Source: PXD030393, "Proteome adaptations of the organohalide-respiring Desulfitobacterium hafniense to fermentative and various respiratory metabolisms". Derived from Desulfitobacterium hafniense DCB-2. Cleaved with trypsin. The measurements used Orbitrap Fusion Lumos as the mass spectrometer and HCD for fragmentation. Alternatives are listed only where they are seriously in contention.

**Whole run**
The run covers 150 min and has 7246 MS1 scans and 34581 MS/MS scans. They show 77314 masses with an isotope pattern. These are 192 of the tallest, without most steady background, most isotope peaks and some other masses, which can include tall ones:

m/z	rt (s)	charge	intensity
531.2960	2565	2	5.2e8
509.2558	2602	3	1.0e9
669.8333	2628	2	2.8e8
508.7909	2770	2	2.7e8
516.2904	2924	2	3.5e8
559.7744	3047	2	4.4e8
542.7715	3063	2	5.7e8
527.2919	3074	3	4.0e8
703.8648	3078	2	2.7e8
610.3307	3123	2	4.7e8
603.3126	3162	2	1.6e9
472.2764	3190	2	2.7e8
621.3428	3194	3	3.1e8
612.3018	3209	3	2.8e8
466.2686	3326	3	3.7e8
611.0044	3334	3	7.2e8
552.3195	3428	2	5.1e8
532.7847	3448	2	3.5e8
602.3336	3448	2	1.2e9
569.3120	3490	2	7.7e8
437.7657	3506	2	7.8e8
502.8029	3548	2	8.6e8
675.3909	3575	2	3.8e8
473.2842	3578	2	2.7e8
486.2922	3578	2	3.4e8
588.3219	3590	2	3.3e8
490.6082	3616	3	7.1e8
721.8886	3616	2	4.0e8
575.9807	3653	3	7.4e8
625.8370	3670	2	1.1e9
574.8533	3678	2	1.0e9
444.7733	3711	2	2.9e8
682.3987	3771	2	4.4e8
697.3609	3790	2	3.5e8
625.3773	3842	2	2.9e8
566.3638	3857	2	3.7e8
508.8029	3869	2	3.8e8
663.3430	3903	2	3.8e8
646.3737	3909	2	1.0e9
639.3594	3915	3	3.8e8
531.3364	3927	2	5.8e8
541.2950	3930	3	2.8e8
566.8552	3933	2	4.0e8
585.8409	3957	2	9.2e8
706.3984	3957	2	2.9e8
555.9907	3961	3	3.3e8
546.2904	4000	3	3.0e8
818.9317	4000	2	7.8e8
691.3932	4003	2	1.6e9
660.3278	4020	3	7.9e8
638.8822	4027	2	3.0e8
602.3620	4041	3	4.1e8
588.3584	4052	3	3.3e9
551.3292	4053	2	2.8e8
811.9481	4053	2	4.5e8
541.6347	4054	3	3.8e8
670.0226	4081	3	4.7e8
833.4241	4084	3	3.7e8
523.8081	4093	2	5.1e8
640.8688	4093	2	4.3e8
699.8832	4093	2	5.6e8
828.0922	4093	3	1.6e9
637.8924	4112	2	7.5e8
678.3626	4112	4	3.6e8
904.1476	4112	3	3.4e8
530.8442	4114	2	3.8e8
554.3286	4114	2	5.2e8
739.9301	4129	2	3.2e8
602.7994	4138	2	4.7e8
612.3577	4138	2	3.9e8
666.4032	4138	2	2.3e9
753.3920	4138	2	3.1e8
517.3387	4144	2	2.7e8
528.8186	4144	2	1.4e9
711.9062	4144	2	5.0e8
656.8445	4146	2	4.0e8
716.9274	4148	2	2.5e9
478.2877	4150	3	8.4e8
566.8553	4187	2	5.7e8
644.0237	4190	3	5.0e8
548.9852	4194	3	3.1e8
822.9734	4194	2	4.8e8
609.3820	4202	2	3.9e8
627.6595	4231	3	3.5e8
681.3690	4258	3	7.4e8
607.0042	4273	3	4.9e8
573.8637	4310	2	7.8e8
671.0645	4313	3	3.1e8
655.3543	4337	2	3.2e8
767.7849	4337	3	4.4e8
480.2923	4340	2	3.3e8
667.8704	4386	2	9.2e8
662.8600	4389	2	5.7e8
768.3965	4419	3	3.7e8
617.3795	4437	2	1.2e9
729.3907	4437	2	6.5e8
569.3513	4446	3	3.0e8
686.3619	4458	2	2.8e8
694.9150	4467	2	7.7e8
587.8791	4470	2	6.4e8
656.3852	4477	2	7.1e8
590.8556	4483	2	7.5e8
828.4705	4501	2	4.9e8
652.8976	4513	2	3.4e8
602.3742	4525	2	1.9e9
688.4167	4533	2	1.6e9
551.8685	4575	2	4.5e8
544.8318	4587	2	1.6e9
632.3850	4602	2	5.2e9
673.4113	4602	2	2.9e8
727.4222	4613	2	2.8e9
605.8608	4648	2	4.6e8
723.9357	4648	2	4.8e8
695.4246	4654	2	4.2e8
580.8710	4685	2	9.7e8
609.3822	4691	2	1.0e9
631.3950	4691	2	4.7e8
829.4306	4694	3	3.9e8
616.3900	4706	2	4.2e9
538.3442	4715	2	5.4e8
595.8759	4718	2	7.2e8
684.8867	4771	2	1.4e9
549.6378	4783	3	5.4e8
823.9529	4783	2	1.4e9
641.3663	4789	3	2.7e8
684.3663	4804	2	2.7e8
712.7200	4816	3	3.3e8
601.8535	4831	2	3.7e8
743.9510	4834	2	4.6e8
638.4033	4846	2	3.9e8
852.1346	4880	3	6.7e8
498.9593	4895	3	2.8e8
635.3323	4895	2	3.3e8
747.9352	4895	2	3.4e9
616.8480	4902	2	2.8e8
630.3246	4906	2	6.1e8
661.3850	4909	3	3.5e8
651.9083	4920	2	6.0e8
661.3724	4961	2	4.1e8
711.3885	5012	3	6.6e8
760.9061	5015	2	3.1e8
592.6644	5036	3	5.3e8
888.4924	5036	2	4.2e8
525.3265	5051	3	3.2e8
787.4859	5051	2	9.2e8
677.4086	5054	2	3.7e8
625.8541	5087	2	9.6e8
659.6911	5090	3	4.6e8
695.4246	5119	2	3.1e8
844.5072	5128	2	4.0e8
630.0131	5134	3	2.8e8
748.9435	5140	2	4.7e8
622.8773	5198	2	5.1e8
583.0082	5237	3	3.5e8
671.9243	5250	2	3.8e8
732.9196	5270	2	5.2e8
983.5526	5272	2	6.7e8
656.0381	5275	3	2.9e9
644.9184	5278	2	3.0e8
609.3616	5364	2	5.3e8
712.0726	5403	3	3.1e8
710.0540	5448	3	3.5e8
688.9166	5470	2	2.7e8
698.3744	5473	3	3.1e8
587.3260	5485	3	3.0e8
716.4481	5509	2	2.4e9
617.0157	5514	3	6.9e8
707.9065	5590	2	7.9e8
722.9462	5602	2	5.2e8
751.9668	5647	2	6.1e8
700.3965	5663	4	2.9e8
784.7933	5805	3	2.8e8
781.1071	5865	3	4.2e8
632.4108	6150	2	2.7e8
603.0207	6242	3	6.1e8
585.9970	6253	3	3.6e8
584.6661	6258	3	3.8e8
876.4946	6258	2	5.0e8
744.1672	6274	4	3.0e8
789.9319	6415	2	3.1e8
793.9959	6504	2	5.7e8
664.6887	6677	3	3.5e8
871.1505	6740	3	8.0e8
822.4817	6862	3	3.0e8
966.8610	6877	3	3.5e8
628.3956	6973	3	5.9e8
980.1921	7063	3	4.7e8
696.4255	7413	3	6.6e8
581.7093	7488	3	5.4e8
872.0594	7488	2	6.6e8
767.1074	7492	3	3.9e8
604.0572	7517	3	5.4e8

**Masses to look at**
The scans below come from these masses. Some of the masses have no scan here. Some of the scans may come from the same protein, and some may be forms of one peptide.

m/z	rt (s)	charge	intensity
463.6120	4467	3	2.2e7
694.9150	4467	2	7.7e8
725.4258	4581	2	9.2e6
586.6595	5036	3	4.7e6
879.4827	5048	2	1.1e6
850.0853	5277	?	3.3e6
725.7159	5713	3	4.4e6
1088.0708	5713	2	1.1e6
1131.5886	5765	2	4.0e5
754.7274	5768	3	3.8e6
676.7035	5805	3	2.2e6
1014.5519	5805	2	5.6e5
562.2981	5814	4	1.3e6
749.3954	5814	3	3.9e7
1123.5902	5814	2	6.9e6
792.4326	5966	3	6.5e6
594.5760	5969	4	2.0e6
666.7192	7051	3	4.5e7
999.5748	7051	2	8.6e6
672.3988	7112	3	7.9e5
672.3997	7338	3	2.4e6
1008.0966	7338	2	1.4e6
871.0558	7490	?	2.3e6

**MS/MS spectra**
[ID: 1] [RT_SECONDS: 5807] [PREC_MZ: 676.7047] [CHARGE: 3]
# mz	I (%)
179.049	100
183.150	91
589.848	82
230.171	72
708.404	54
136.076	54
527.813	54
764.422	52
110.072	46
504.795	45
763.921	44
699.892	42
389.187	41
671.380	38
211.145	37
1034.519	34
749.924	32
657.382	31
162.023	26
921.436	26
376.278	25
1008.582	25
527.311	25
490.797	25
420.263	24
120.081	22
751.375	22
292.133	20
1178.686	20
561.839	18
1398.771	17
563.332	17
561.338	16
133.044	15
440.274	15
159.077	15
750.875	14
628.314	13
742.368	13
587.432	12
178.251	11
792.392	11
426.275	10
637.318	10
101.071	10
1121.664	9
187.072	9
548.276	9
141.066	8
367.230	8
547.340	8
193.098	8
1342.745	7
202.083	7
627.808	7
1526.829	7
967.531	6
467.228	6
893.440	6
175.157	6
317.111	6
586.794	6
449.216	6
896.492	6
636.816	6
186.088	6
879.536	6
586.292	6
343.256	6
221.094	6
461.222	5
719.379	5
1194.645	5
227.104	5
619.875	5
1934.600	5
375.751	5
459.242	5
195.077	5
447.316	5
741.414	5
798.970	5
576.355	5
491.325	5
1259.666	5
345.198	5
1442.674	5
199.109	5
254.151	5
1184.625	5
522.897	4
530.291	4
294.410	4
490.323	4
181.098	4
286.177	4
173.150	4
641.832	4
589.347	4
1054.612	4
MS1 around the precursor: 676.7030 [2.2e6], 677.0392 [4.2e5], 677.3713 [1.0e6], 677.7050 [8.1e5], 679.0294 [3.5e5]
Top hit: [TMT6plex]-K[TMT6plex]YEELGYGQLPIC[Carbamidomethyl] - 0.99
Source protein: Formate--tetrahydrofolate ligase 1 (fhs1, Q251P8)
Ion assignments: 101.071: imm. Q, 133.044: imm. C(cam), 136.076: imm. Y, 179.049: y(1), 230.171: cleaved tag, 292.133: y(2), 375.751: b(2)^2, 389.187: y(3), 440.274: b(3)^2, 504.795: b(4)^2, 561.338: b(5)^2, 561.839: b(5)^2 13C, 587.432: b(1), 589.848: b(6)^2, 671.380: b(7)^2, 699.892: b(8)^2, 763.921: b(9)^2, 764.422: b(9)^2 13C, 879.536: b(3), 1008.582: b(4), 1121.664: b(5), 1178.686: b(6), 1398.771: b(8), 1526.829: b(9)

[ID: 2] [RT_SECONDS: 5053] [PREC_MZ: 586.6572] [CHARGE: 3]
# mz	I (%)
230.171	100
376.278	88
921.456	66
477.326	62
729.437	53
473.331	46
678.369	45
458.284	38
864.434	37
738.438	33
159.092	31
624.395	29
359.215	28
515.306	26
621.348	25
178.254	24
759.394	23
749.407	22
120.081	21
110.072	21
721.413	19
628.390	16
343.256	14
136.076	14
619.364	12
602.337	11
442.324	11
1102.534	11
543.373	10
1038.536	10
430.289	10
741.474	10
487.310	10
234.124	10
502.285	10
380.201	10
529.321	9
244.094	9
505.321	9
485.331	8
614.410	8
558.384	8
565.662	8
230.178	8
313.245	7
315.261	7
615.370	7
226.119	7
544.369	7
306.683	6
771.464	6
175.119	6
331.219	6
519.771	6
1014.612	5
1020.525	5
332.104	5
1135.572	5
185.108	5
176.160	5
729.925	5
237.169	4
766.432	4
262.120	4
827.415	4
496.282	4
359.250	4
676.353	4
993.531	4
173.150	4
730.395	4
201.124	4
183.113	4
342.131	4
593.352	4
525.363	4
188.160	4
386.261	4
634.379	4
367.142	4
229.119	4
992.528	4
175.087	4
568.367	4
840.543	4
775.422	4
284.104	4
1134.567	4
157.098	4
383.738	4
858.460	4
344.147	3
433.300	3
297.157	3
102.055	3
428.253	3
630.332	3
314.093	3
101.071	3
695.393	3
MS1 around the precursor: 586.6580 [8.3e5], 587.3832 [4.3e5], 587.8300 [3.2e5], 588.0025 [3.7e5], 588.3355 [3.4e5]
Top hit: [TMT6plex]-EVYGADGVNFTK[TMT6plex] - 0.99
Source protein: Formate--tetrahydrofolate ligase 1 (fhs1, Q251P8)
Ion assignments: 102.055: imm. E, 120.081: imm. F, 136.076: imm. Y, 157.098: internal GV, 230.171: cleaved tag, 234.124: internal NF-28, 244.094: internal GAD, 262.120: internal NF, 331.219: a(1), 359.215: b(1), 359.250: y(1)-17, 376.278: y(1), 430.289: a(2), 458.284: b(2), 477.326: y(2), 496.282: y(7)-18^2, 593.352: a(3), 621.348: b(3), 624.395: y(3), 678.369: b(4), 721.413: y(4)-17, 738.438: y(4), 749.407: b(5), 864.434: b(6), 921.456: b(7), 992.528: y(7)-17, 993.531: y(7)-17 13C, 1020.525: b(8), 1134.567: b(9)

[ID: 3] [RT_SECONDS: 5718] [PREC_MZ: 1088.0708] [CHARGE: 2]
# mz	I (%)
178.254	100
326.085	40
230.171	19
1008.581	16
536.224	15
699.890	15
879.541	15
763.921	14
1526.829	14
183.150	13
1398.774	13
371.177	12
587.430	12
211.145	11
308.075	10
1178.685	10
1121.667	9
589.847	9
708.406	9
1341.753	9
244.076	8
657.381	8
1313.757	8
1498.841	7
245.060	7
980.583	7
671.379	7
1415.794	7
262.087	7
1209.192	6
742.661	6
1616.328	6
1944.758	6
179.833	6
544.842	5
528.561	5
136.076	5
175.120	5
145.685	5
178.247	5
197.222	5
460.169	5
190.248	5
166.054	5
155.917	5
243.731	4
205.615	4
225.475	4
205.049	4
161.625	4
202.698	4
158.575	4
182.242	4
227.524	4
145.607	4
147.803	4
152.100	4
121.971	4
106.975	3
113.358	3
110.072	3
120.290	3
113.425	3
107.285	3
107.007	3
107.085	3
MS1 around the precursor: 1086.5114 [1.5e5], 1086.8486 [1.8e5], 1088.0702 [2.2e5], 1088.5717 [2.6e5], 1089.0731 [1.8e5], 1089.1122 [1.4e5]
Relative to scan 1, the neutral mass is about 147.03 Da heavier. Shared peaks include that scan's b(4), b(5), b(6), b(7)^2, b(8), b(8)^2, b(9) and b(9)^2. Moved by the same mass: scan 1's y(1) to 326.085 (y(2) here), y(3) to 536.224 (y(4) here).
Top hit: [TMT6plex]-K[TMT6plex]YEELGYGQLPIC[Carbamidomethyl]M[Oxidation] - 0.99
Source protein: Formate--tetrahydrofolate ligase 1 (fhs1, Q251P8)
Ion assignments: 136.076: imm. Y, 166.054: y(1), 230.171: cleaved tag, 262.087: y(2)-64, 308.075: y(2)-18, 326.085: y(2), 371.177: internal PIC[Carbamidomethyl], 536.224: y(4), 587.430: b(1), 671.379: b(7)^2, 699.890: b(8)^2, 763.921: b(9)^2, 879.541: b(3), 980.583: a(4), 1008.581: b(4), 1121.667: b(5), 1178.685: b(6), 1313.757: a(7), 1341.753: b(7), 1398.774: b(8), 1498.841: a(9), 1526.829: b(9)

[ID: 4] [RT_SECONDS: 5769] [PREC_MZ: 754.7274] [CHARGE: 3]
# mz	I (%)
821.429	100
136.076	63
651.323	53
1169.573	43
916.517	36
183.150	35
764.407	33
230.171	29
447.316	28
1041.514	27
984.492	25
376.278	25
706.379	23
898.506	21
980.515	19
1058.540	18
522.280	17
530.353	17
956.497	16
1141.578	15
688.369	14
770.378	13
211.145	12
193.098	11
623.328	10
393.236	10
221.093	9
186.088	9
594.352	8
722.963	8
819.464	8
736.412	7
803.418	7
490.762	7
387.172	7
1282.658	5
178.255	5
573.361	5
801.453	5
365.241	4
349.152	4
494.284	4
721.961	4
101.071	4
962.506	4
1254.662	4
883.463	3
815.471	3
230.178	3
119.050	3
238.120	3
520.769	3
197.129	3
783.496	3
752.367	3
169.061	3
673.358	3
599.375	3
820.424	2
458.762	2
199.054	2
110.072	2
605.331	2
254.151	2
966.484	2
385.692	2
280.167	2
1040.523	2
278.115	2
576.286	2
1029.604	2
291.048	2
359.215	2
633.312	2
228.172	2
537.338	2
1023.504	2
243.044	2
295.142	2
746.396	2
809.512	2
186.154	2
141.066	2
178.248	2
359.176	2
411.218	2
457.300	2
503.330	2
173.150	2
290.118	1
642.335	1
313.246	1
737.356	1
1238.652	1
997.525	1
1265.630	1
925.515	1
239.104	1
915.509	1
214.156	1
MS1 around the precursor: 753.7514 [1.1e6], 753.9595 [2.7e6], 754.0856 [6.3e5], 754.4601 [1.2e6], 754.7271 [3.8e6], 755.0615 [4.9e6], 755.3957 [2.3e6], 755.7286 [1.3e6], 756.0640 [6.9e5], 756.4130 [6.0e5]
Top hit: [TMT6plex]-YEELGYGQLPIC[Carbamidomethyl]M[Dioxidation]AK[TMT6plex] - 0.90
Source protein: Formate--tetrahydrofolate ligase 1 (fhs1, Q251P8)
Ion assignments: 101.071: imm. Q, 136.076: imm. Y, 183.150: internal LP-28, 186.088: internal GQ, 193.098: internal GY-28, 211.145: internal LP, 221.093: internal GY, 230.171: cleaved tag, 278.115: internal GYG, 349.152: internal YGQ, 365.241: a(1), 376.278: y(1), 385.692: y(4)^2, 393.236: b(1), 447.316: y(2), 490.762: y(6)^2, 494.284: a(2), 522.280: b(2), 623.328: a(3), 633.312: b(3)-18, 651.323: b(3), 736.412: a(4), 746.396: b(4)-18, 752.367: y(4)-18, 764.407: b(4), 770.378: y(4), 803.418: b(5)-18, 821.429: b(5), 883.463: y(5), 956.497: a(6), 966.484: b(6)-18, 980.515: y(6), 984.492: b(6), 1023.504: b(7)-18, 1041.514: b(7), 1141.578: a(8), 1169.573: b(8), 1254.662: a(9), 1265.630: b(9)-17, 1282.658: b(9)

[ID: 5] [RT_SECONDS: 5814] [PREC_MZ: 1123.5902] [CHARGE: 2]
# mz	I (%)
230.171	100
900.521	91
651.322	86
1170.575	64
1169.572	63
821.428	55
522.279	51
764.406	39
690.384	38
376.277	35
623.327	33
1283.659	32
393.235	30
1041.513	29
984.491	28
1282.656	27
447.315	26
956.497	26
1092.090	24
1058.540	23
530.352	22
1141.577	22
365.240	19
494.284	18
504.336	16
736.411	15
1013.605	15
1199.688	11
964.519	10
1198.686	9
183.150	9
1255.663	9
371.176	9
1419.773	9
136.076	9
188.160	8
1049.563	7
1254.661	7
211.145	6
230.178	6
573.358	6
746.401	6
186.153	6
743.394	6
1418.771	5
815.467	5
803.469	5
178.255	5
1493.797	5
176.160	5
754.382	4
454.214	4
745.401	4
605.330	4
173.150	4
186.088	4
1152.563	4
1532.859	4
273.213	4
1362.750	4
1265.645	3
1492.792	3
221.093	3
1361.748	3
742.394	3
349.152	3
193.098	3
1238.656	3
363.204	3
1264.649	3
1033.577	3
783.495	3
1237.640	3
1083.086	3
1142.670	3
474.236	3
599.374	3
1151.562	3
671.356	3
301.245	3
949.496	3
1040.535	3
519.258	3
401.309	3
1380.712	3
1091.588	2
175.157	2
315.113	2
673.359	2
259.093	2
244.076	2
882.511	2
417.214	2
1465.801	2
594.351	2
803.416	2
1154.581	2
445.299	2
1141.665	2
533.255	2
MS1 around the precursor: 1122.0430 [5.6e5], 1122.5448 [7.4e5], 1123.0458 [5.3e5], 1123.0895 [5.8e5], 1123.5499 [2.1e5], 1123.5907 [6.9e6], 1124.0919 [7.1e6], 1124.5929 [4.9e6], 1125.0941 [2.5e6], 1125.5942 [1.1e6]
Relative to scan 4, the neutral mass is about 15.99 Da lighter. Recurring here: that scan's b(4), b(5), b(6), b(7), b(8), b(9), y(1) and y(2). Shifted by that mass: that scan's y(4) to 754.382, y(6) to 964.519.
Top hit: [TMT6plex]-YEELGYGQLPIC[Carbamidomethyl]M[Oxidation]AK[TMT6plex] - 0.99
Source protein: Formate--tetrahydrofolate ligase 1 (fhs1, Q251P8)
Ion assignments: 136.076: imm. Y, 183.150: internal LP-28, 186.088: internal GQ, 193.098: internal GY-28, 211.145: internal LP, 221.093: internal GY, 230.171: cleaved tag, 259.093: internal EE, 349.152: internal YGQ, 365.240: a(1), 371.176: internal PIC[Carbamidomethyl], 376.277: y(1), 393.235: b(1), 447.315: y(2), 494.284: a(2), 522.279: b(2), 530.352: y(3)-64, 594.351: y(3), 623.327: a(3), 651.322: b(3), 690.384: y(4)-64, 736.411: a(4), 746.401: b(4)-18, 754.382: y(4), 764.406: b(4), 803.416: b(5)-18, 803.469: y(5)-64, 821.428: b(5), 900.521: y(6)-64, 956.497: a(6), 964.519: y(6), 984.491: b(6), 1013.605: y(7)-64, 1041.513: b(7), 1091.588: precursor-64^2, 1141.577: a(8), 1141.665: y(8)-64, 1151.562: b(8)-18, 1169.572: b(8), 1170.575: b(8) 13C, 1198.686: y(9)-64, 1199.688: y(9)-64 13C, 1254.661: a(9), 1255.663: a(9) 13C, 1264.649: b(9)-18, 1265.645: b(9)-18 13C, 1282.656: b(9), 1283.659: b(9) 13C, 1361.748: y(10)-64, 1362.750: y(10)-64 13C, 1418.771: y(11)-64, 1419.773: y(11)-64 13C, 1492.792: b(11), 1493.797: b(11) 13C

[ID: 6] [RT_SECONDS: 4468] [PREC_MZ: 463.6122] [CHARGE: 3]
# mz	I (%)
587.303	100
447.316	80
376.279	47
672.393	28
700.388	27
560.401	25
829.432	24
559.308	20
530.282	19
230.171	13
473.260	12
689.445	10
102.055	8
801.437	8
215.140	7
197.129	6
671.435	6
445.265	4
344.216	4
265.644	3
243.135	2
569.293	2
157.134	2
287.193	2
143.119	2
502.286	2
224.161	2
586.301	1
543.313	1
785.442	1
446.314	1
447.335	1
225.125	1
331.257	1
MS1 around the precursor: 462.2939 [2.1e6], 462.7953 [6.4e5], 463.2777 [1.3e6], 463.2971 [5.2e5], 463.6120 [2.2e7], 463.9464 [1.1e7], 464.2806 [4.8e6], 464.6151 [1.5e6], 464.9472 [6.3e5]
Top hit: [TMT6plex]-GGEGGIELAK[TMT6plex] - 0.99
Source protein: Formate--tetrahydrofolate ligase 1 (fhs1, Q251P8)
Ion assignments: 102.055: imm. E, 215.140: internal IE-28, 224.161: y(2)^2, 225.125: internal IE-18, 230.171: cleaved tag, 243.135: internal IE, 287.193: b(1), 344.216: b(2), 376.279: y(1), 445.265: a(3), 447.316: y(2), 473.260: b(3), 502.286: a(4), 530.282: b(4), 543.313: y(9)-17^2, 559.308: a(5), 560.401: y(3), 569.293: b(5)-18, 587.303: b(5), 671.435: y(4)-18, 672.393: a(6), 689.445: y(4), 700.388: b(6), 801.437: a(7), 829.432: b(7)

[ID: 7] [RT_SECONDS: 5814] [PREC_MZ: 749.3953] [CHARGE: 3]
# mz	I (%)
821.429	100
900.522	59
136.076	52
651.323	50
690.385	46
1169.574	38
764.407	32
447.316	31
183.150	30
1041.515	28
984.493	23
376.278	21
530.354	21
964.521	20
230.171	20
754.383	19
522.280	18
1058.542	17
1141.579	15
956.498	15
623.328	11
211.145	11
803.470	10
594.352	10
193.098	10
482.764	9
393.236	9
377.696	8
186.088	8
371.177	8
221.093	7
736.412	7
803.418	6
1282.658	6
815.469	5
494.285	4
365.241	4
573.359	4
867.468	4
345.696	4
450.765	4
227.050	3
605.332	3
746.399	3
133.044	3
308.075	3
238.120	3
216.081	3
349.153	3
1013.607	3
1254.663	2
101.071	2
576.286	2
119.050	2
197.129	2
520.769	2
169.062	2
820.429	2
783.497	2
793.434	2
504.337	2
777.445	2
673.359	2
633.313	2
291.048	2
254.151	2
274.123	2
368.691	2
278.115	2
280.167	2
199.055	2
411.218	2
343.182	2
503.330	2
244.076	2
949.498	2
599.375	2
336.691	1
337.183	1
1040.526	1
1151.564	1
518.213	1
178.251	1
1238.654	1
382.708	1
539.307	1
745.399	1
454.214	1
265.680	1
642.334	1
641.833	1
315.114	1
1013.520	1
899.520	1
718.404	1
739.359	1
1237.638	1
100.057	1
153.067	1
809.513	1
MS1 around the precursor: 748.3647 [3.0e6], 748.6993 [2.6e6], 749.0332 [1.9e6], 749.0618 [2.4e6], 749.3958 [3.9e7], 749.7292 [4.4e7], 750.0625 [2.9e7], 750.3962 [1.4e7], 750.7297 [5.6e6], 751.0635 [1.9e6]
Same neutral mass as scan 5, in a different charge state and at about the same time. Shared peaks include that scan's b(7), b(8), b(9), y(1), y(2), y(3), y(4) and y(6).
Top hit: [TMT6plex]-YEELGYGQLPIC[Carbamidomethyl]M[Oxidation]AK[TMT6plex] - 0.99
Source protein: Formate--tetrahydrofolate ligase 1 (fhs1, Q251P8)
Ion assignments: 101.071: imm. Q, 133.044: imm. C(cam), 136.076: imm. Y, 183.150: internal LP-28, 186.088: internal GQ, 193.098: internal GY-28, 211.145: internal LP, 221.093: internal GY, 230.171: cleaved tag, 274.123: internal IC[Carbamidomethyl], 278.115: internal GYG, 308.075: internal C[Carbamidomethyl]M[Oxidation], 345.696: y(4)-64^2, 349.153: internal YGQ, 365.241: a(1), 371.177: internal PIC[Carbamidomethyl], 376.278: y(1), 377.696: y(4)^2, 393.236: b(1), 447.316: y(2), 450.765: y(6)-64^2, 482.764: y(6)^2, 494.285: a(2), 518.213: internal PIC[Carbamidomethyl]M[Oxidation], 522.280: b(2), 530.354: y(3)-64, 539.307: y(7)^2, 594.352: y(3), 623.328: a(3), 633.313: b(3)-18, 651.323: b(3), 690.385: y(4)-64, 736.412: a(4), 746.399: b(4)-18, 754.383: y(4), 764.407: b(4), 793.434: a(5), 803.418: b(5)-18, 803.470: y(5)-64, 821.429: b(5), 867.468: y(5), 900.522: y(6)-64, 956.498: a(6), 964.521: y(6), 984.493: b(6), 1013.520: a(7), 1013.607: y(7)-64, 1041.515: b(7), 1141.579: a(8), 1151.564: b(8)-18, 1169.574: b(8), 1254.663: a(9), 1282.658: b(9)

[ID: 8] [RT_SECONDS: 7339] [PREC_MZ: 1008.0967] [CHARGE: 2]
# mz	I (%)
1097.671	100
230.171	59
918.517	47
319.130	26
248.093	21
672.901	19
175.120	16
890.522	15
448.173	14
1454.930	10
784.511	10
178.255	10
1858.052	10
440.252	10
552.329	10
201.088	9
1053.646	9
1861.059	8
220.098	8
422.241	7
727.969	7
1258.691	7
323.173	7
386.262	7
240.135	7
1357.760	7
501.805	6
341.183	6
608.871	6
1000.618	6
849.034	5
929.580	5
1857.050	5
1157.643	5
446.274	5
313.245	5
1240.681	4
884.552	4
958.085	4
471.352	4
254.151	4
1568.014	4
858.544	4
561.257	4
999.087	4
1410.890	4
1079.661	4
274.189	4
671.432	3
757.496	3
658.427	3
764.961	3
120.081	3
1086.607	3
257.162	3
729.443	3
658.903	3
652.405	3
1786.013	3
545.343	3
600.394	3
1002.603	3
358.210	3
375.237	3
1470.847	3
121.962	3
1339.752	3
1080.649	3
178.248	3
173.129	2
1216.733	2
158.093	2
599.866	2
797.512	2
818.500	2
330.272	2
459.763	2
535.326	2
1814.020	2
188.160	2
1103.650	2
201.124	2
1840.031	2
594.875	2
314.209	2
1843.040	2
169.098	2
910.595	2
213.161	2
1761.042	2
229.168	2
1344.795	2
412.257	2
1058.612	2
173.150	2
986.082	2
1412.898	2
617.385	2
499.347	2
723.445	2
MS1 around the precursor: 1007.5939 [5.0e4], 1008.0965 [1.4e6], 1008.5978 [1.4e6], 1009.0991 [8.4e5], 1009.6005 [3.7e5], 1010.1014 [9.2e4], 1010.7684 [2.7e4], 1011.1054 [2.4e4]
Top hit: [TMT6plex]-FAELK[Succinyl]PAATVIVATVR - 0.90
Source protein: Formate--tetrahydrofolate ligase 1 (fhs1, Q251P8)
Ion assignments: 120.081: imm. F, 158.093: y(1)-17, 175.120: y(1), 230.171: cleaved tag, 240.135: internal PAA, 257.162: y(2)-17, 274.189: y(2), 314.209: internal TVI, 341.183: internal PAAT, 358.210: y(3)-17, 375.237: y(3), 440.252: internal PAATV, 446.274: y(4), 545.343: y(5), 658.427: y(6), 757.496: y(7), 858.544: y(8), 890.522: a(5), 918.517: b(5), 929.580: y(9), 999.087: precursor-18^2, 1000.618: y(10), 1058.612: a(7), 1079.661: y(11)-18, 1080.649: y(11)-17, 1086.607: b(7), 1097.671: y(11), 1157.643: b(8), 1240.681: b(9)-18, 1258.691: b(9), 1339.752: b(10)-18, 1357.760: b(10), 1470.847: b(11)

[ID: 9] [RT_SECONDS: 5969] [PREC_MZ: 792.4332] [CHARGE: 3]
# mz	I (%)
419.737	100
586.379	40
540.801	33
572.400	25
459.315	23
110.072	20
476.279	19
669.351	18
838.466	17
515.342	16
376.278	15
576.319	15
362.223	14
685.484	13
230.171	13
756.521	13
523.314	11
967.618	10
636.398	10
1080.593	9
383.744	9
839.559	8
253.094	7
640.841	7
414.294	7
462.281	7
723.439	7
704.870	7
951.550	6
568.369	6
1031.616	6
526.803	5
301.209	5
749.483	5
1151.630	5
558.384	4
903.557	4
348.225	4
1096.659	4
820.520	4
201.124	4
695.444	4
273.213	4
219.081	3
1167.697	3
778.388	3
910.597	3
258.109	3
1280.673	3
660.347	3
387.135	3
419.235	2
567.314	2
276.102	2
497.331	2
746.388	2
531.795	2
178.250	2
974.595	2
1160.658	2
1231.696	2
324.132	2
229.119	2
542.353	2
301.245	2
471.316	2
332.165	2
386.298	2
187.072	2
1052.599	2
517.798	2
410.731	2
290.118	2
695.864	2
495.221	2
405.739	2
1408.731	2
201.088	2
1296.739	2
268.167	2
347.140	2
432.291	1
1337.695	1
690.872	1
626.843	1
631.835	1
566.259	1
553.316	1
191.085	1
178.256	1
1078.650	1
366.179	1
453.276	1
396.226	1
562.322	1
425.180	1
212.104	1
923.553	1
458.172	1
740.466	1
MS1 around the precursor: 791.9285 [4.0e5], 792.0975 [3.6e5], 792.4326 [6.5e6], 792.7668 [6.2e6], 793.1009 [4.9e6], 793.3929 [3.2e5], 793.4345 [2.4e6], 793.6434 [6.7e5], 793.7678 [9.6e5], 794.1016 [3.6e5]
Top hit: [TMT6plex]-AITAHDLEAEGAM[Oxidation]ALLM[Oxidation]K[TMT6plex] - 0.99
Source protein: Formate--tetrahydrofolate ligase 1 (fhs1, Q251P8)
Ion assignments: 110.072: imm. H, 187.072: internal EG, 191.085: internal AM[Oxidation]-28, 201.088: internal EA, 201.124: internal DL-28, 219.081: internal AM[Oxidation], 229.119: internal DL, 230.171: cleaved tag, 253.094: internal HD, 258.109: internal AEG, 273.213: a(1), 276.102: internal GAM[Oxidation], 290.118: internal AM[Oxidation]A, 301.209: b(1), 324.132: internal AHD, 332.165: internal M[Oxidation]AL, 347.140: internal GAM[Oxidation]A, 362.223: b(5)^2, 366.179: internal HDL, 376.278: y(1), 386.298: a(2), 410.731: b(6)-18^2, 414.294: b(2), 419.737: b(6)^2, 425.180: internal TAHD, 459.315: y(2)-64, 476.279: b(7)^2, 495.221: internal HDLE, 497.331: b(3)-18, 515.342: b(3), 523.314: y(2), 531.795: b(8)-18^2, 540.801: b(8)^2, 558.384: a(4), 567.314: b(9)-18^2, 568.369: b(4)-18, 572.400: y(3)-64, 576.319: b(9)^2, 586.379: b(4), 631.835: b(10)-18^2, 636.398: y(3), 640.841: b(10)^2, 660.347: b(11)-18^2, 669.351: b(11)^2, 685.484: y(4)-64, 695.444: a(5), 695.864: b(12)-18^2, 704.870: b(12)^2, 723.439: b(5), 749.483: y(4), 756.521: y(5)-64, 778.388: b(13)^2, 820.520: y(5), 838.466: b(6), 903.557: y(6)-64, 923.553: a(7), 951.550: b(7), 974.595: y(7)-64, 1031.616: y(8)-64, 1052.599: a(8), 1080.593: b(8), 1151.630: b(9), 1160.658: y(9)-64, 1231.696: y(10)-64, 1280.673: b(10), 1337.695: b(11), 1408.731: b(12)

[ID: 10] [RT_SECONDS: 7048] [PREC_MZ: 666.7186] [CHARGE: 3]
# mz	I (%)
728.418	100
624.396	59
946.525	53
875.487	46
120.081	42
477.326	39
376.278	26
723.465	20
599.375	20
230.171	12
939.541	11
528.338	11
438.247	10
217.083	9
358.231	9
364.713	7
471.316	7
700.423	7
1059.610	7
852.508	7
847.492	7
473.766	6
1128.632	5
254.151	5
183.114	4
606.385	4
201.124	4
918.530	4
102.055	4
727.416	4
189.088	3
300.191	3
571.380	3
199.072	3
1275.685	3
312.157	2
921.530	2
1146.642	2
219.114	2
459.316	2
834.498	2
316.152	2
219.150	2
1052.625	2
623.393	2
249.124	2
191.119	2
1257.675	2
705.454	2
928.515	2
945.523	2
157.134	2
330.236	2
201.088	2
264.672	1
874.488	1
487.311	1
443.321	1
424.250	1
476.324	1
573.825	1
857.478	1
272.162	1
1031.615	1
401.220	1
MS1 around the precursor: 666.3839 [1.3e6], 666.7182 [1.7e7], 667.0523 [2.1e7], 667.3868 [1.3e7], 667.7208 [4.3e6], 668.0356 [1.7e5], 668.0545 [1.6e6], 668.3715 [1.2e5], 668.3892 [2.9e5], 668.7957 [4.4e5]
Top hit: [TMT6plex]-QLGAEFALSEVFTK[TMT6plex] - 0.99
Source protein: Formate--tetrahydrofolate ligase 1 (fhs1, Q251P8)
Ion assignments: 102.055: imm. E, 120.081: imm. F, 183.114: internal LS-18, 189.088: internal SE-28, 191.119: internal FA-28, 199.072: internal SE-18, 201.088: internal AE, 201.124: internal LS, 217.083: internal SE, 219.114: internal FA, 230.171: cleaved tag, 249.124: internal FT, 254.151: internal ALS-18, 272.162: internal ALS, 316.152: internal SEV, 330.236: a(1), 358.231: b(1), 376.278: y(1), 443.321: a(2), 459.316: y(2)-18, 471.316: b(2), 477.326: y(2), 528.338: b(3), 571.380: a(4), 599.375: b(4), 606.385: y(3)-18, 624.396: y(3), 700.423: a(5), 705.454: y(4)-18, 723.465: y(4), 728.418: b(5), 834.498: y(5)-18, 847.492: a(6), 852.508: y(5), 857.478: b(6)-18, 875.487: b(6), 918.530: a(7), 921.530: y(6)-18, 928.515: b(7)-18, 939.541: y(6), 946.525: b(7), 1031.615: a(8), 1052.625: y(7), 1059.610: b(8), 1128.632: b(9)-18, 1146.642: b(9), 1257.675: b(10)-18, 1275.685: b(10)

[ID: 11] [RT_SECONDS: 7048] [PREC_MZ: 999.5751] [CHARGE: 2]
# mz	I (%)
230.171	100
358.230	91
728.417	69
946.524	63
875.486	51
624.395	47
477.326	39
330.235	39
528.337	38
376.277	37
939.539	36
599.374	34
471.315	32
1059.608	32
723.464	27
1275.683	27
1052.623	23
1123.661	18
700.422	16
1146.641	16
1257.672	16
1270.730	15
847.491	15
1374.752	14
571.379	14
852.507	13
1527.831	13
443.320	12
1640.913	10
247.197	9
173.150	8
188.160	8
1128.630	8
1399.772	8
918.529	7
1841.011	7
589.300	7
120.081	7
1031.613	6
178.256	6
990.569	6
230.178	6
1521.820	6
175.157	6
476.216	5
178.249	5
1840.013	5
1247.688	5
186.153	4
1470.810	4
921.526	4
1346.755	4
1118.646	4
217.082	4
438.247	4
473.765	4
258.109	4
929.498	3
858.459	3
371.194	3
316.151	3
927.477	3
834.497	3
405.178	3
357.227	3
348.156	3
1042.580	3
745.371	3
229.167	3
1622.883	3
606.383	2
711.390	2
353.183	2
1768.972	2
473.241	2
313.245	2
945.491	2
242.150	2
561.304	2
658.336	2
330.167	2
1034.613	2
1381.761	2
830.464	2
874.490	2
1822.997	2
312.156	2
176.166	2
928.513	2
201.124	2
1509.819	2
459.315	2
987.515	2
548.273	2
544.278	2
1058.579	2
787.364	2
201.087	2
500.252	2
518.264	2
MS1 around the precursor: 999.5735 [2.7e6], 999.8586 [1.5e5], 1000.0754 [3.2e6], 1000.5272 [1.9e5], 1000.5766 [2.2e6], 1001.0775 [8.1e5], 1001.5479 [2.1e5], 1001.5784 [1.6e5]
The same neutral mass as scan 10, in a different charge state and at about the same time. Shared peaks include scan 10's b(10), y(1), y(2), y(3), y(4), y(5), y(6) and y(7).
Top hit: [TMT6plex]-QLGAEFALSEVFTK[TMT6plex] - 0.99
Source protein: Formate--tetrahydrofolate ligase 1 (fhs1, Q251P8)
Ion assignments: 120.081: imm. F, 201.087: internal AE, 201.124: internal LS, 217.082: internal SE, 230.171: cleaved tag, 242.150: internal LGA, 258.109: internal GAE, 312.156: internal LSE-18, 316.151: internal SEV, 330.167: internal LSE, 330.235: a(1), 348.156: internal AEF, 358.230: b(1), 371.194: internal LGAE, 376.277: y(1), 405.178: internal GAEF, 443.320: a(2), 459.315: y(2)-18, 471.315: b(2), 477.326: y(2), 528.337: b(3), 571.379: a(4), 599.374: b(4), 606.383: y(3)-18, 624.395: y(3), 700.422: a(5), 711.390: b(5)-17, 723.464: y(4), 728.417: b(5), 834.497: y(5)-18, 847.491: a(6), 852.507: y(5), 858.459: b(6)-17, 875.486: b(6), 918.529: a(7), 921.526: y(6)-18, 928.513: b(7)-18, 929.498: b(7)-17, 939.539: y(6), 946.524: b(7), 990.569: precursor-18^2, 1031.613: a(8), 1034.613: y(7)-18, 1042.580: b(8)-17, 1052.623: y(7), 1059.608: b(8), 1118.646: a(9), 1123.661: y(8), 1128.630: b(9)-18, 1146.641: b(9), 1247.688: a(10), 1257.672: b(10)-18, 1270.730: y(9), 1275.683: b(10), 1346.755: a(11), 1374.752: b(11), 1381.761: y(10)-18, 1399.772: y(10), 1470.810: y(11), 1509.819: y(12)-18, 1521.820: b(12), 1527.831: y(12), 1622.883: b(13), 1640.913: y(13)

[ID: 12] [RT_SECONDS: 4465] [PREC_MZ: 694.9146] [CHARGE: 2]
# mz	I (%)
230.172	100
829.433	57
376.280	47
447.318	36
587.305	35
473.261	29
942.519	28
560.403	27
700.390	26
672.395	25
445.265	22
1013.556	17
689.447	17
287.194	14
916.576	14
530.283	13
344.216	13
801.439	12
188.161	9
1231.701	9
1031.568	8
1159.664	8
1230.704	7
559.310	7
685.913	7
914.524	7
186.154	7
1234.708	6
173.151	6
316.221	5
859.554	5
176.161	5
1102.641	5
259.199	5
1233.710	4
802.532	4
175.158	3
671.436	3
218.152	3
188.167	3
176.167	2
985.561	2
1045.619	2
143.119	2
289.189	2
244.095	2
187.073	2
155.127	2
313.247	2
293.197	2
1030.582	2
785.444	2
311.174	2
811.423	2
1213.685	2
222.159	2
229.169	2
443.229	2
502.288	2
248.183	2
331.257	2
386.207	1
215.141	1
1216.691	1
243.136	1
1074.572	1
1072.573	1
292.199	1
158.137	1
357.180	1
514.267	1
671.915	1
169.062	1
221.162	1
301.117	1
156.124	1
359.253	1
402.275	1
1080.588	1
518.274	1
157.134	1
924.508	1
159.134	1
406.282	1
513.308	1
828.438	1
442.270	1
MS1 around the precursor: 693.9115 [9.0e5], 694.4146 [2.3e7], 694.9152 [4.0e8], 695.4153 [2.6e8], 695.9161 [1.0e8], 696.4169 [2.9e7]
The same neutral mass as scan 6, in a different charge state and at about the same time. Shared peaks include scan 6's b(4), b(5), b(6), b(7), y(1), y(2), y(3) and y(4).
Top hit: [TMT6plex]-GGEGGIELAK[TMT6plex] - 0.99
Source protein: Formate--tetrahydrofolate ligase 1 (fhs1, Q251P8)
Ion assignments: 169.062: internal GE-18, 187.073: internal GE, 215.141: internal IE-28, 230.172: cleaved tag, 243.136: internal IE, 244.095: internal GEG, 259.199: a(1), 287.194: b(1), 301.117: internal GEGG, 316.221: a(2), 344.216: b(2), 357.180: internal EGGI, 359.253: y(1)-17, 376.280: y(1), 445.265: a(3), 447.318: y(2), 473.261: b(3), 502.288: a(4), 530.283: b(4), 559.310: a(5), 560.403: y(3), 587.305: b(5), 671.436: y(4)-18, 672.395: a(6), 685.913: precursor-18^2, 689.447: y(4), 700.390: b(6), 801.439: a(7), 802.532: y(5), 811.423: b(7)-18, 829.433: b(7), 859.554: y(6), 914.524: a(8), 916.576: y(7), 924.508: b(8)-18, 942.519: b(8), 985.561: a(9), 1013.556: b(9), 1045.619: y(8), 1102.641: y(9)

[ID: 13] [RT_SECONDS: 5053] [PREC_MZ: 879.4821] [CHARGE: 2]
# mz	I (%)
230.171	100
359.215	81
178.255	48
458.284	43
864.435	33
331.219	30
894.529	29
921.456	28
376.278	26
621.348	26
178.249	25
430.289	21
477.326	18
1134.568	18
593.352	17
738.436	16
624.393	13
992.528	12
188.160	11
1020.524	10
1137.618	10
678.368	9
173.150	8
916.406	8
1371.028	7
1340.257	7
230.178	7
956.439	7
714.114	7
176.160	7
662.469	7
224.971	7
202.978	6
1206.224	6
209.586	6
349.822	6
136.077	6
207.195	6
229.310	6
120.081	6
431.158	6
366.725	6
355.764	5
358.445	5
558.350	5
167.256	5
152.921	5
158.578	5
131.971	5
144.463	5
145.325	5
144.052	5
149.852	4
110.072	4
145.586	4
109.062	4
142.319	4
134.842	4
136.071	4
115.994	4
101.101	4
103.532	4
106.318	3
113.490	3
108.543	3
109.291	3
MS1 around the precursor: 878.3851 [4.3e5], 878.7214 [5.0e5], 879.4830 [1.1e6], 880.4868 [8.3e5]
Same neutral mass as scan 2, at another charge and at about the same time. Shared peaks include scan 2's b(6), b(7), b(8), b(9), y(1), y(2), y(3) and y(4).
Top hit: [TMT6plex]-EVYGADGVNFTK[TMT6plex] - 0.99
Source protein: Formate--tetrahydrofolate ligase 1 (fhs1, Q251P8)
Ion assignments: 120.081: imm. F, 136.077: imm. Y, 230.171: cleaved tag, 331.219: a(1), 359.215: b(1), 376.278: y(1), 430.289: a(2), 458.284: b(2), 477.326: y(2), 593.352: a(3), 621.348: b(3), 624.393: y(3), 678.368: b(4), 738.436: y(4), 864.435: b(6), 894.529: y(6), 921.456: b(7), 992.528: y(7)-17, 1020.524: b(8), 1134.568: b(9), 1137.618: y(9)

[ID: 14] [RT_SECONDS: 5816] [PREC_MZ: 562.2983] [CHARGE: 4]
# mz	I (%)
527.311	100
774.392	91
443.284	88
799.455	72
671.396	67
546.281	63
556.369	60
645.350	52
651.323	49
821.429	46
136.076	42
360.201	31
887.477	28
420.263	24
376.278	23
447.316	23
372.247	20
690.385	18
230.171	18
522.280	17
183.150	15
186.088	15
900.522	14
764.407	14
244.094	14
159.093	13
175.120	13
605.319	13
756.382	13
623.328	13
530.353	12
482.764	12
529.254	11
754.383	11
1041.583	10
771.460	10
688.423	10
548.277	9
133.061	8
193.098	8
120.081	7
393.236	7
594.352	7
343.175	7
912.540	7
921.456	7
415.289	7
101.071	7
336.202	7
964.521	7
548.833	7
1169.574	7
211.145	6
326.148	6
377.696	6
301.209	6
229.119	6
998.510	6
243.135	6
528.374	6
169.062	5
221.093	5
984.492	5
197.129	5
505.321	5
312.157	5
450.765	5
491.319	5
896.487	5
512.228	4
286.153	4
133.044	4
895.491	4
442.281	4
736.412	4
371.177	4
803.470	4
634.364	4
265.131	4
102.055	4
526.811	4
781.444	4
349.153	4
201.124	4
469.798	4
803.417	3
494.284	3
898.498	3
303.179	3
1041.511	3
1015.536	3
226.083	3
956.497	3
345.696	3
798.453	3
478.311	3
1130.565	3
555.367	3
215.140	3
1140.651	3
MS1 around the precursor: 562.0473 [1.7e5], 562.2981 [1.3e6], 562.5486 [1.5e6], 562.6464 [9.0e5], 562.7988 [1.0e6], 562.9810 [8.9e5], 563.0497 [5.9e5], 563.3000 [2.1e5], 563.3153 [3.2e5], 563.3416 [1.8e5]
Same neutral mass as scan 7, in a different charge state and at about the same time. Recurring here: scan 7's b(8), y(1), y(2), y(3), y(4), y(4)^2, y(6) and y(6)^2.
Top hit: [TMT6plex]-YEELGYGQLPIC[Carbamidomethyl]M[Oxidation]AK[TMT6plex] - 0.99
Source protein: Formate--tetrahydrofolate ligase 1 (fhs1, Q251P8)
Ion assignments: 101.071: imm. Q, 102.055: imm. E, 133.044: imm. C(cam), 136.076: imm. Y, 230.171: cleaved tag, 345.696: y(4)-64^2, 349.153: internal YGQ, 371.177: internal PIC[Carbamidomethyl], 376.278: y(1), 377.696: y(4)^2, 393.236: b(1), 447.316: y(2), 450.765: y(6)-64^2, 482.764: y(6)^2, 494.284: a(2), 522.280: b(2), 530.353: y(3)-64, 594.352: y(3), 623.328: a(3), 651.323: b(3), 690.385: y(4)-64, 736.412: a(4), 754.383: y(4), 764.407: b(4), 803.417: b(5)-18, 803.470: y(5)-64, 821.429: b(5), 900.522: y(6)-64, 956.497: a(6), 964.521: y(6), 984.492: b(6), 1041.511: b(7), 1169.574: b(8)
Likely co-fragmented peptide: [TMT6plex]-AAAIDQLEVWGQR, charge 3, m/z 562.65; its peaks: 175.120: y(1), 303.179: y(2), 360.201: y(3), 372.247: b(2), 443.284: b(3), 546.281: y(4), 556.369: b(4), 645.350: y(5), 671.396: b(5), 774.392: y(6), 799.455: b(6), 887.477: y(7), 912.540: b(7), 1015.536: y(8), 1041.583: b(8), 1130.565: y(9), 1140.651: b(9)

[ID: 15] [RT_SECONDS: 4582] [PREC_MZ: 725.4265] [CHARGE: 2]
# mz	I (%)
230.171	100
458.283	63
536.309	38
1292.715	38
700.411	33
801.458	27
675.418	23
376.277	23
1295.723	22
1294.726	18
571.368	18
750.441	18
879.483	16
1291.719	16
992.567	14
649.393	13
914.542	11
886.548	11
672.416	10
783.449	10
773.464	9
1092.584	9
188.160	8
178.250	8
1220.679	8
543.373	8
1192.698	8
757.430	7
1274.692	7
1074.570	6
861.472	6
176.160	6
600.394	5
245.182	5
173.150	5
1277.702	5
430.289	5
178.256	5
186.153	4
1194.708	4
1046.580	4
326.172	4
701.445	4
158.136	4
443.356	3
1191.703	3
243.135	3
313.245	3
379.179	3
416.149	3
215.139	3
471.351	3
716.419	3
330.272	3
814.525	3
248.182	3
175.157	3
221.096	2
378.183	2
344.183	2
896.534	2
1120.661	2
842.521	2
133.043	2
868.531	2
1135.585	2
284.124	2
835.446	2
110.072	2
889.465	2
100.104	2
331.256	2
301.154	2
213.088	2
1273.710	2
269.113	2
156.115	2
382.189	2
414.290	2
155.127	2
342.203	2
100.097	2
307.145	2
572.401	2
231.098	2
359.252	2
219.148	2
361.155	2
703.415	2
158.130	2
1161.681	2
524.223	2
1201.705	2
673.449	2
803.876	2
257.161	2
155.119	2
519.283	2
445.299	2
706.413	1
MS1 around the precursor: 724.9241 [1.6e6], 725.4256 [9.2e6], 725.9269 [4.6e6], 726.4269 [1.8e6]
Top hit: [TMT6plex]-K[Succinyl]IETIC[Carbamidomethyl]K[TMT6plex] - 0.90
Source protein: Formate--tetrahydrofolate ligase 1 (fhs1, Q251P8)
Ion assignments: 133.043: imm. C(cam), 213.088: internal ET-18, 215.139: internal TI, 230.171: cleaved tag, 231.098: internal ET, 243.135: internal IE, 326.172: internal IET-18, 344.183: internal IET, 359.252: y(1)-17, 376.277: y(1), 430.289: a(1), 458.283: b(1), 519.283: y(2)-17, 536.309: y(2), 543.373: a(2), 571.368: b(2), 649.393: y(3), 672.416: a(3), 700.411: b(3), 716.419: precursor-18^2, 750.441: y(4), 773.464: a(4), 783.449: b(4)-18, 801.458: b(4), 861.472: y(5)-18, 879.483: y(5), 886.548: a(5), 896.534: b(5)-18, 914.542: b(5), 992.567: y(6), 1046.580: a(6), 1074.570: b(6)

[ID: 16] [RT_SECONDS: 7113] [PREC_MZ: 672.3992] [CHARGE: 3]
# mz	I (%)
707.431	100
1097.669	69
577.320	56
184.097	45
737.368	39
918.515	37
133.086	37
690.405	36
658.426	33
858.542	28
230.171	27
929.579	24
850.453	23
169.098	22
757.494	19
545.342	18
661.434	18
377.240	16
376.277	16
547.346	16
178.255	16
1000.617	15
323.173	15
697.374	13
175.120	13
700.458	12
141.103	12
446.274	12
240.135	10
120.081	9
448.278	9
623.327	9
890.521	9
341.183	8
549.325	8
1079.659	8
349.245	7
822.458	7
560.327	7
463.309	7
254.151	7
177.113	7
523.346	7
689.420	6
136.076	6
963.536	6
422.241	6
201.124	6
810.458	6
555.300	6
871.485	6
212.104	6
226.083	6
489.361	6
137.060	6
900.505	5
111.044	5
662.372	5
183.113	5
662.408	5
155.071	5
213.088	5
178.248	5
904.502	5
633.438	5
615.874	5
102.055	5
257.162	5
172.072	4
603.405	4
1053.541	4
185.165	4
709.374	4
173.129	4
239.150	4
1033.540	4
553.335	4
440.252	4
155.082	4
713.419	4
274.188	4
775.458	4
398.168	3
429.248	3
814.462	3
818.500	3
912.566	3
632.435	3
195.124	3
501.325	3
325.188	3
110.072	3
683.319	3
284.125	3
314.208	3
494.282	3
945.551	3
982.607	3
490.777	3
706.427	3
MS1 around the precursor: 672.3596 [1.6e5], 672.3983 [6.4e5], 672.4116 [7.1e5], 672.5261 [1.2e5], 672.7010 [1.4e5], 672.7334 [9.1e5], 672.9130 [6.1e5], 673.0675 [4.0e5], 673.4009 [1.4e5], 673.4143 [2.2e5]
Same neutral mass as scan 8, in a different charge state, but 4 min earlier. Shared peaks include scan 8's y(4), y(5), y(6), y(7), y(8), y(9), y(10) and y(11).
Top hit: [TMT6plex]-FAELK[Succinyl]PAATVIVATVR - 0.90
Source protein: Formate--tetrahydrofolate ligase 1 (fhs1, Q251P8)
Ion assignments: 102.055: imm. E, 120.081: imm. F, 175.120: y(1), 230.171: cleaved tag, 240.135: internal PAA, 257.162: y(2)-17, 274.188: y(2), 314.208: internal TVI, 341.183: internal PAAT, 349.245: a(1), 377.240: b(1), 429.248: y(4)-17, 440.252: internal PAATV, 446.274: y(4), 448.278: b(2), 545.342: y(5), 549.325: a(3), 553.335: internal PAATVI, 577.320: b(3), 658.426: y(6), 662.408: a(4), 690.405: b(4), 757.494: y(7), 775.458: y(14)-18^2, 858.542: y(8), 890.521: a(5), 900.505: b(5)-18, 918.515: b(5), 929.579: y(9), 982.607: y(10)-18, 1000.617: y(10), 1079.659: y(11)-18, 1097.669: y(11)

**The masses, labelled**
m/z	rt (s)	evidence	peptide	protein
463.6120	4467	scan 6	[TMT6plex]-GGEGGIELAK[TMT6plex]	fhs1
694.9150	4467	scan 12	[TMT6plex]-GGEGGIELAK[TMT6plex]	fhs1
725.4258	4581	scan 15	[TMT6plex]-K[Succinyl]IETIC[Carbamidomethyl]K[TMT6plex]	fhs1
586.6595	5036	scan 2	[TMT6plex]-EVYGADGVNFTK[TMT6plex]	fhs1
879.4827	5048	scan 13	[TMT6plex]-EVYGADGVNFTK[TMT6plex]	fhs1
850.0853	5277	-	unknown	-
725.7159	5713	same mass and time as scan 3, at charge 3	[TMT6plex]-K[TMT6plex]YEELGYGQLPIC[Carbamidomethyl]M[Oxidation]	fhs1
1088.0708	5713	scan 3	[TMT6plex]-K[TMT6plex]YEELGYGQLPIC[Carbamidomethyl]M[Oxidation]	fhs1
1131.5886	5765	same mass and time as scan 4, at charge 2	[TMT6plex]-YEELGYGQLPIC[Carbamidomethyl]M[Dioxidation]AK[TMT6plex]	fhs1
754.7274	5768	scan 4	[TMT6plex]-YEELGYGQLPIC[Carbamidomethyl]M[Dioxidation]AK[TMT6plex]	fhs1
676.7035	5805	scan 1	[TMT6plex]-K[TMT6plex]YEELGYGQLPIC[Carbamidomethyl]	fhs1
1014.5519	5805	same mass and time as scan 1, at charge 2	[TMT6plex]-K[TMT6plex]YEELGYGQLPIC[Carbamidomethyl]	fhs1
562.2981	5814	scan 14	[TMT6plex]-YEELGYGQLPIC[Carbamidomethyl]M[Oxidation]AK[TMT6plex]	fhs1
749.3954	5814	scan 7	[TMT6plex]-YEELGYGQLPIC[Carbamidomethyl]M[Oxidation]AK[TMT6plex]	fhs1
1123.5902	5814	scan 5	[TMT6plex]-YEELGYGQLPIC[Carbamidomethyl]M[Oxidation]AK[TMT6plex]	fhs1
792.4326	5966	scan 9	[TMT6plex]-AITAHDLEAEGAM[Oxidation]ALLM[Oxidation]K[TMT6plex]	fhs1
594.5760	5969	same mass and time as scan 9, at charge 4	[TMT6plex]-AITAHDLEAEGAM[Oxidation]ALLM[Oxidation]K[TMT6plex]	fhs1
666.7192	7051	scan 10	[TMT6plex]-QLGAEFALSEVFTK[TMT6plex]	fhs1
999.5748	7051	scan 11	[TMT6plex]-QLGAEFALSEVFTK[TMT6plex]	fhs1
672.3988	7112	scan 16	[TMT6plex]-FAELK[Succinyl]PAATVIVATVR	fhs1
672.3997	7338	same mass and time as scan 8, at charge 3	[TMT6plex]-FAELK[Succinyl]PAATVIVATVR	fhs1
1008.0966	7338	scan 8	[TMT6plex]-FAELK[Succinyl]PAATVIVATVR	fhs1
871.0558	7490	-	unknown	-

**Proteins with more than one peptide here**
- Scans 1, 2, 3, 4, 5, 6, 7, 8, 9, 10, 11, 12, 13, 14, 15 and 16: 9 peptides of Formate--tetrahydrofolate ligase 1 (fhs1, Q251P8). These scans cover residues 232-249, 317-332, 398-421, 447-465 and 473-488 of its 556 residues.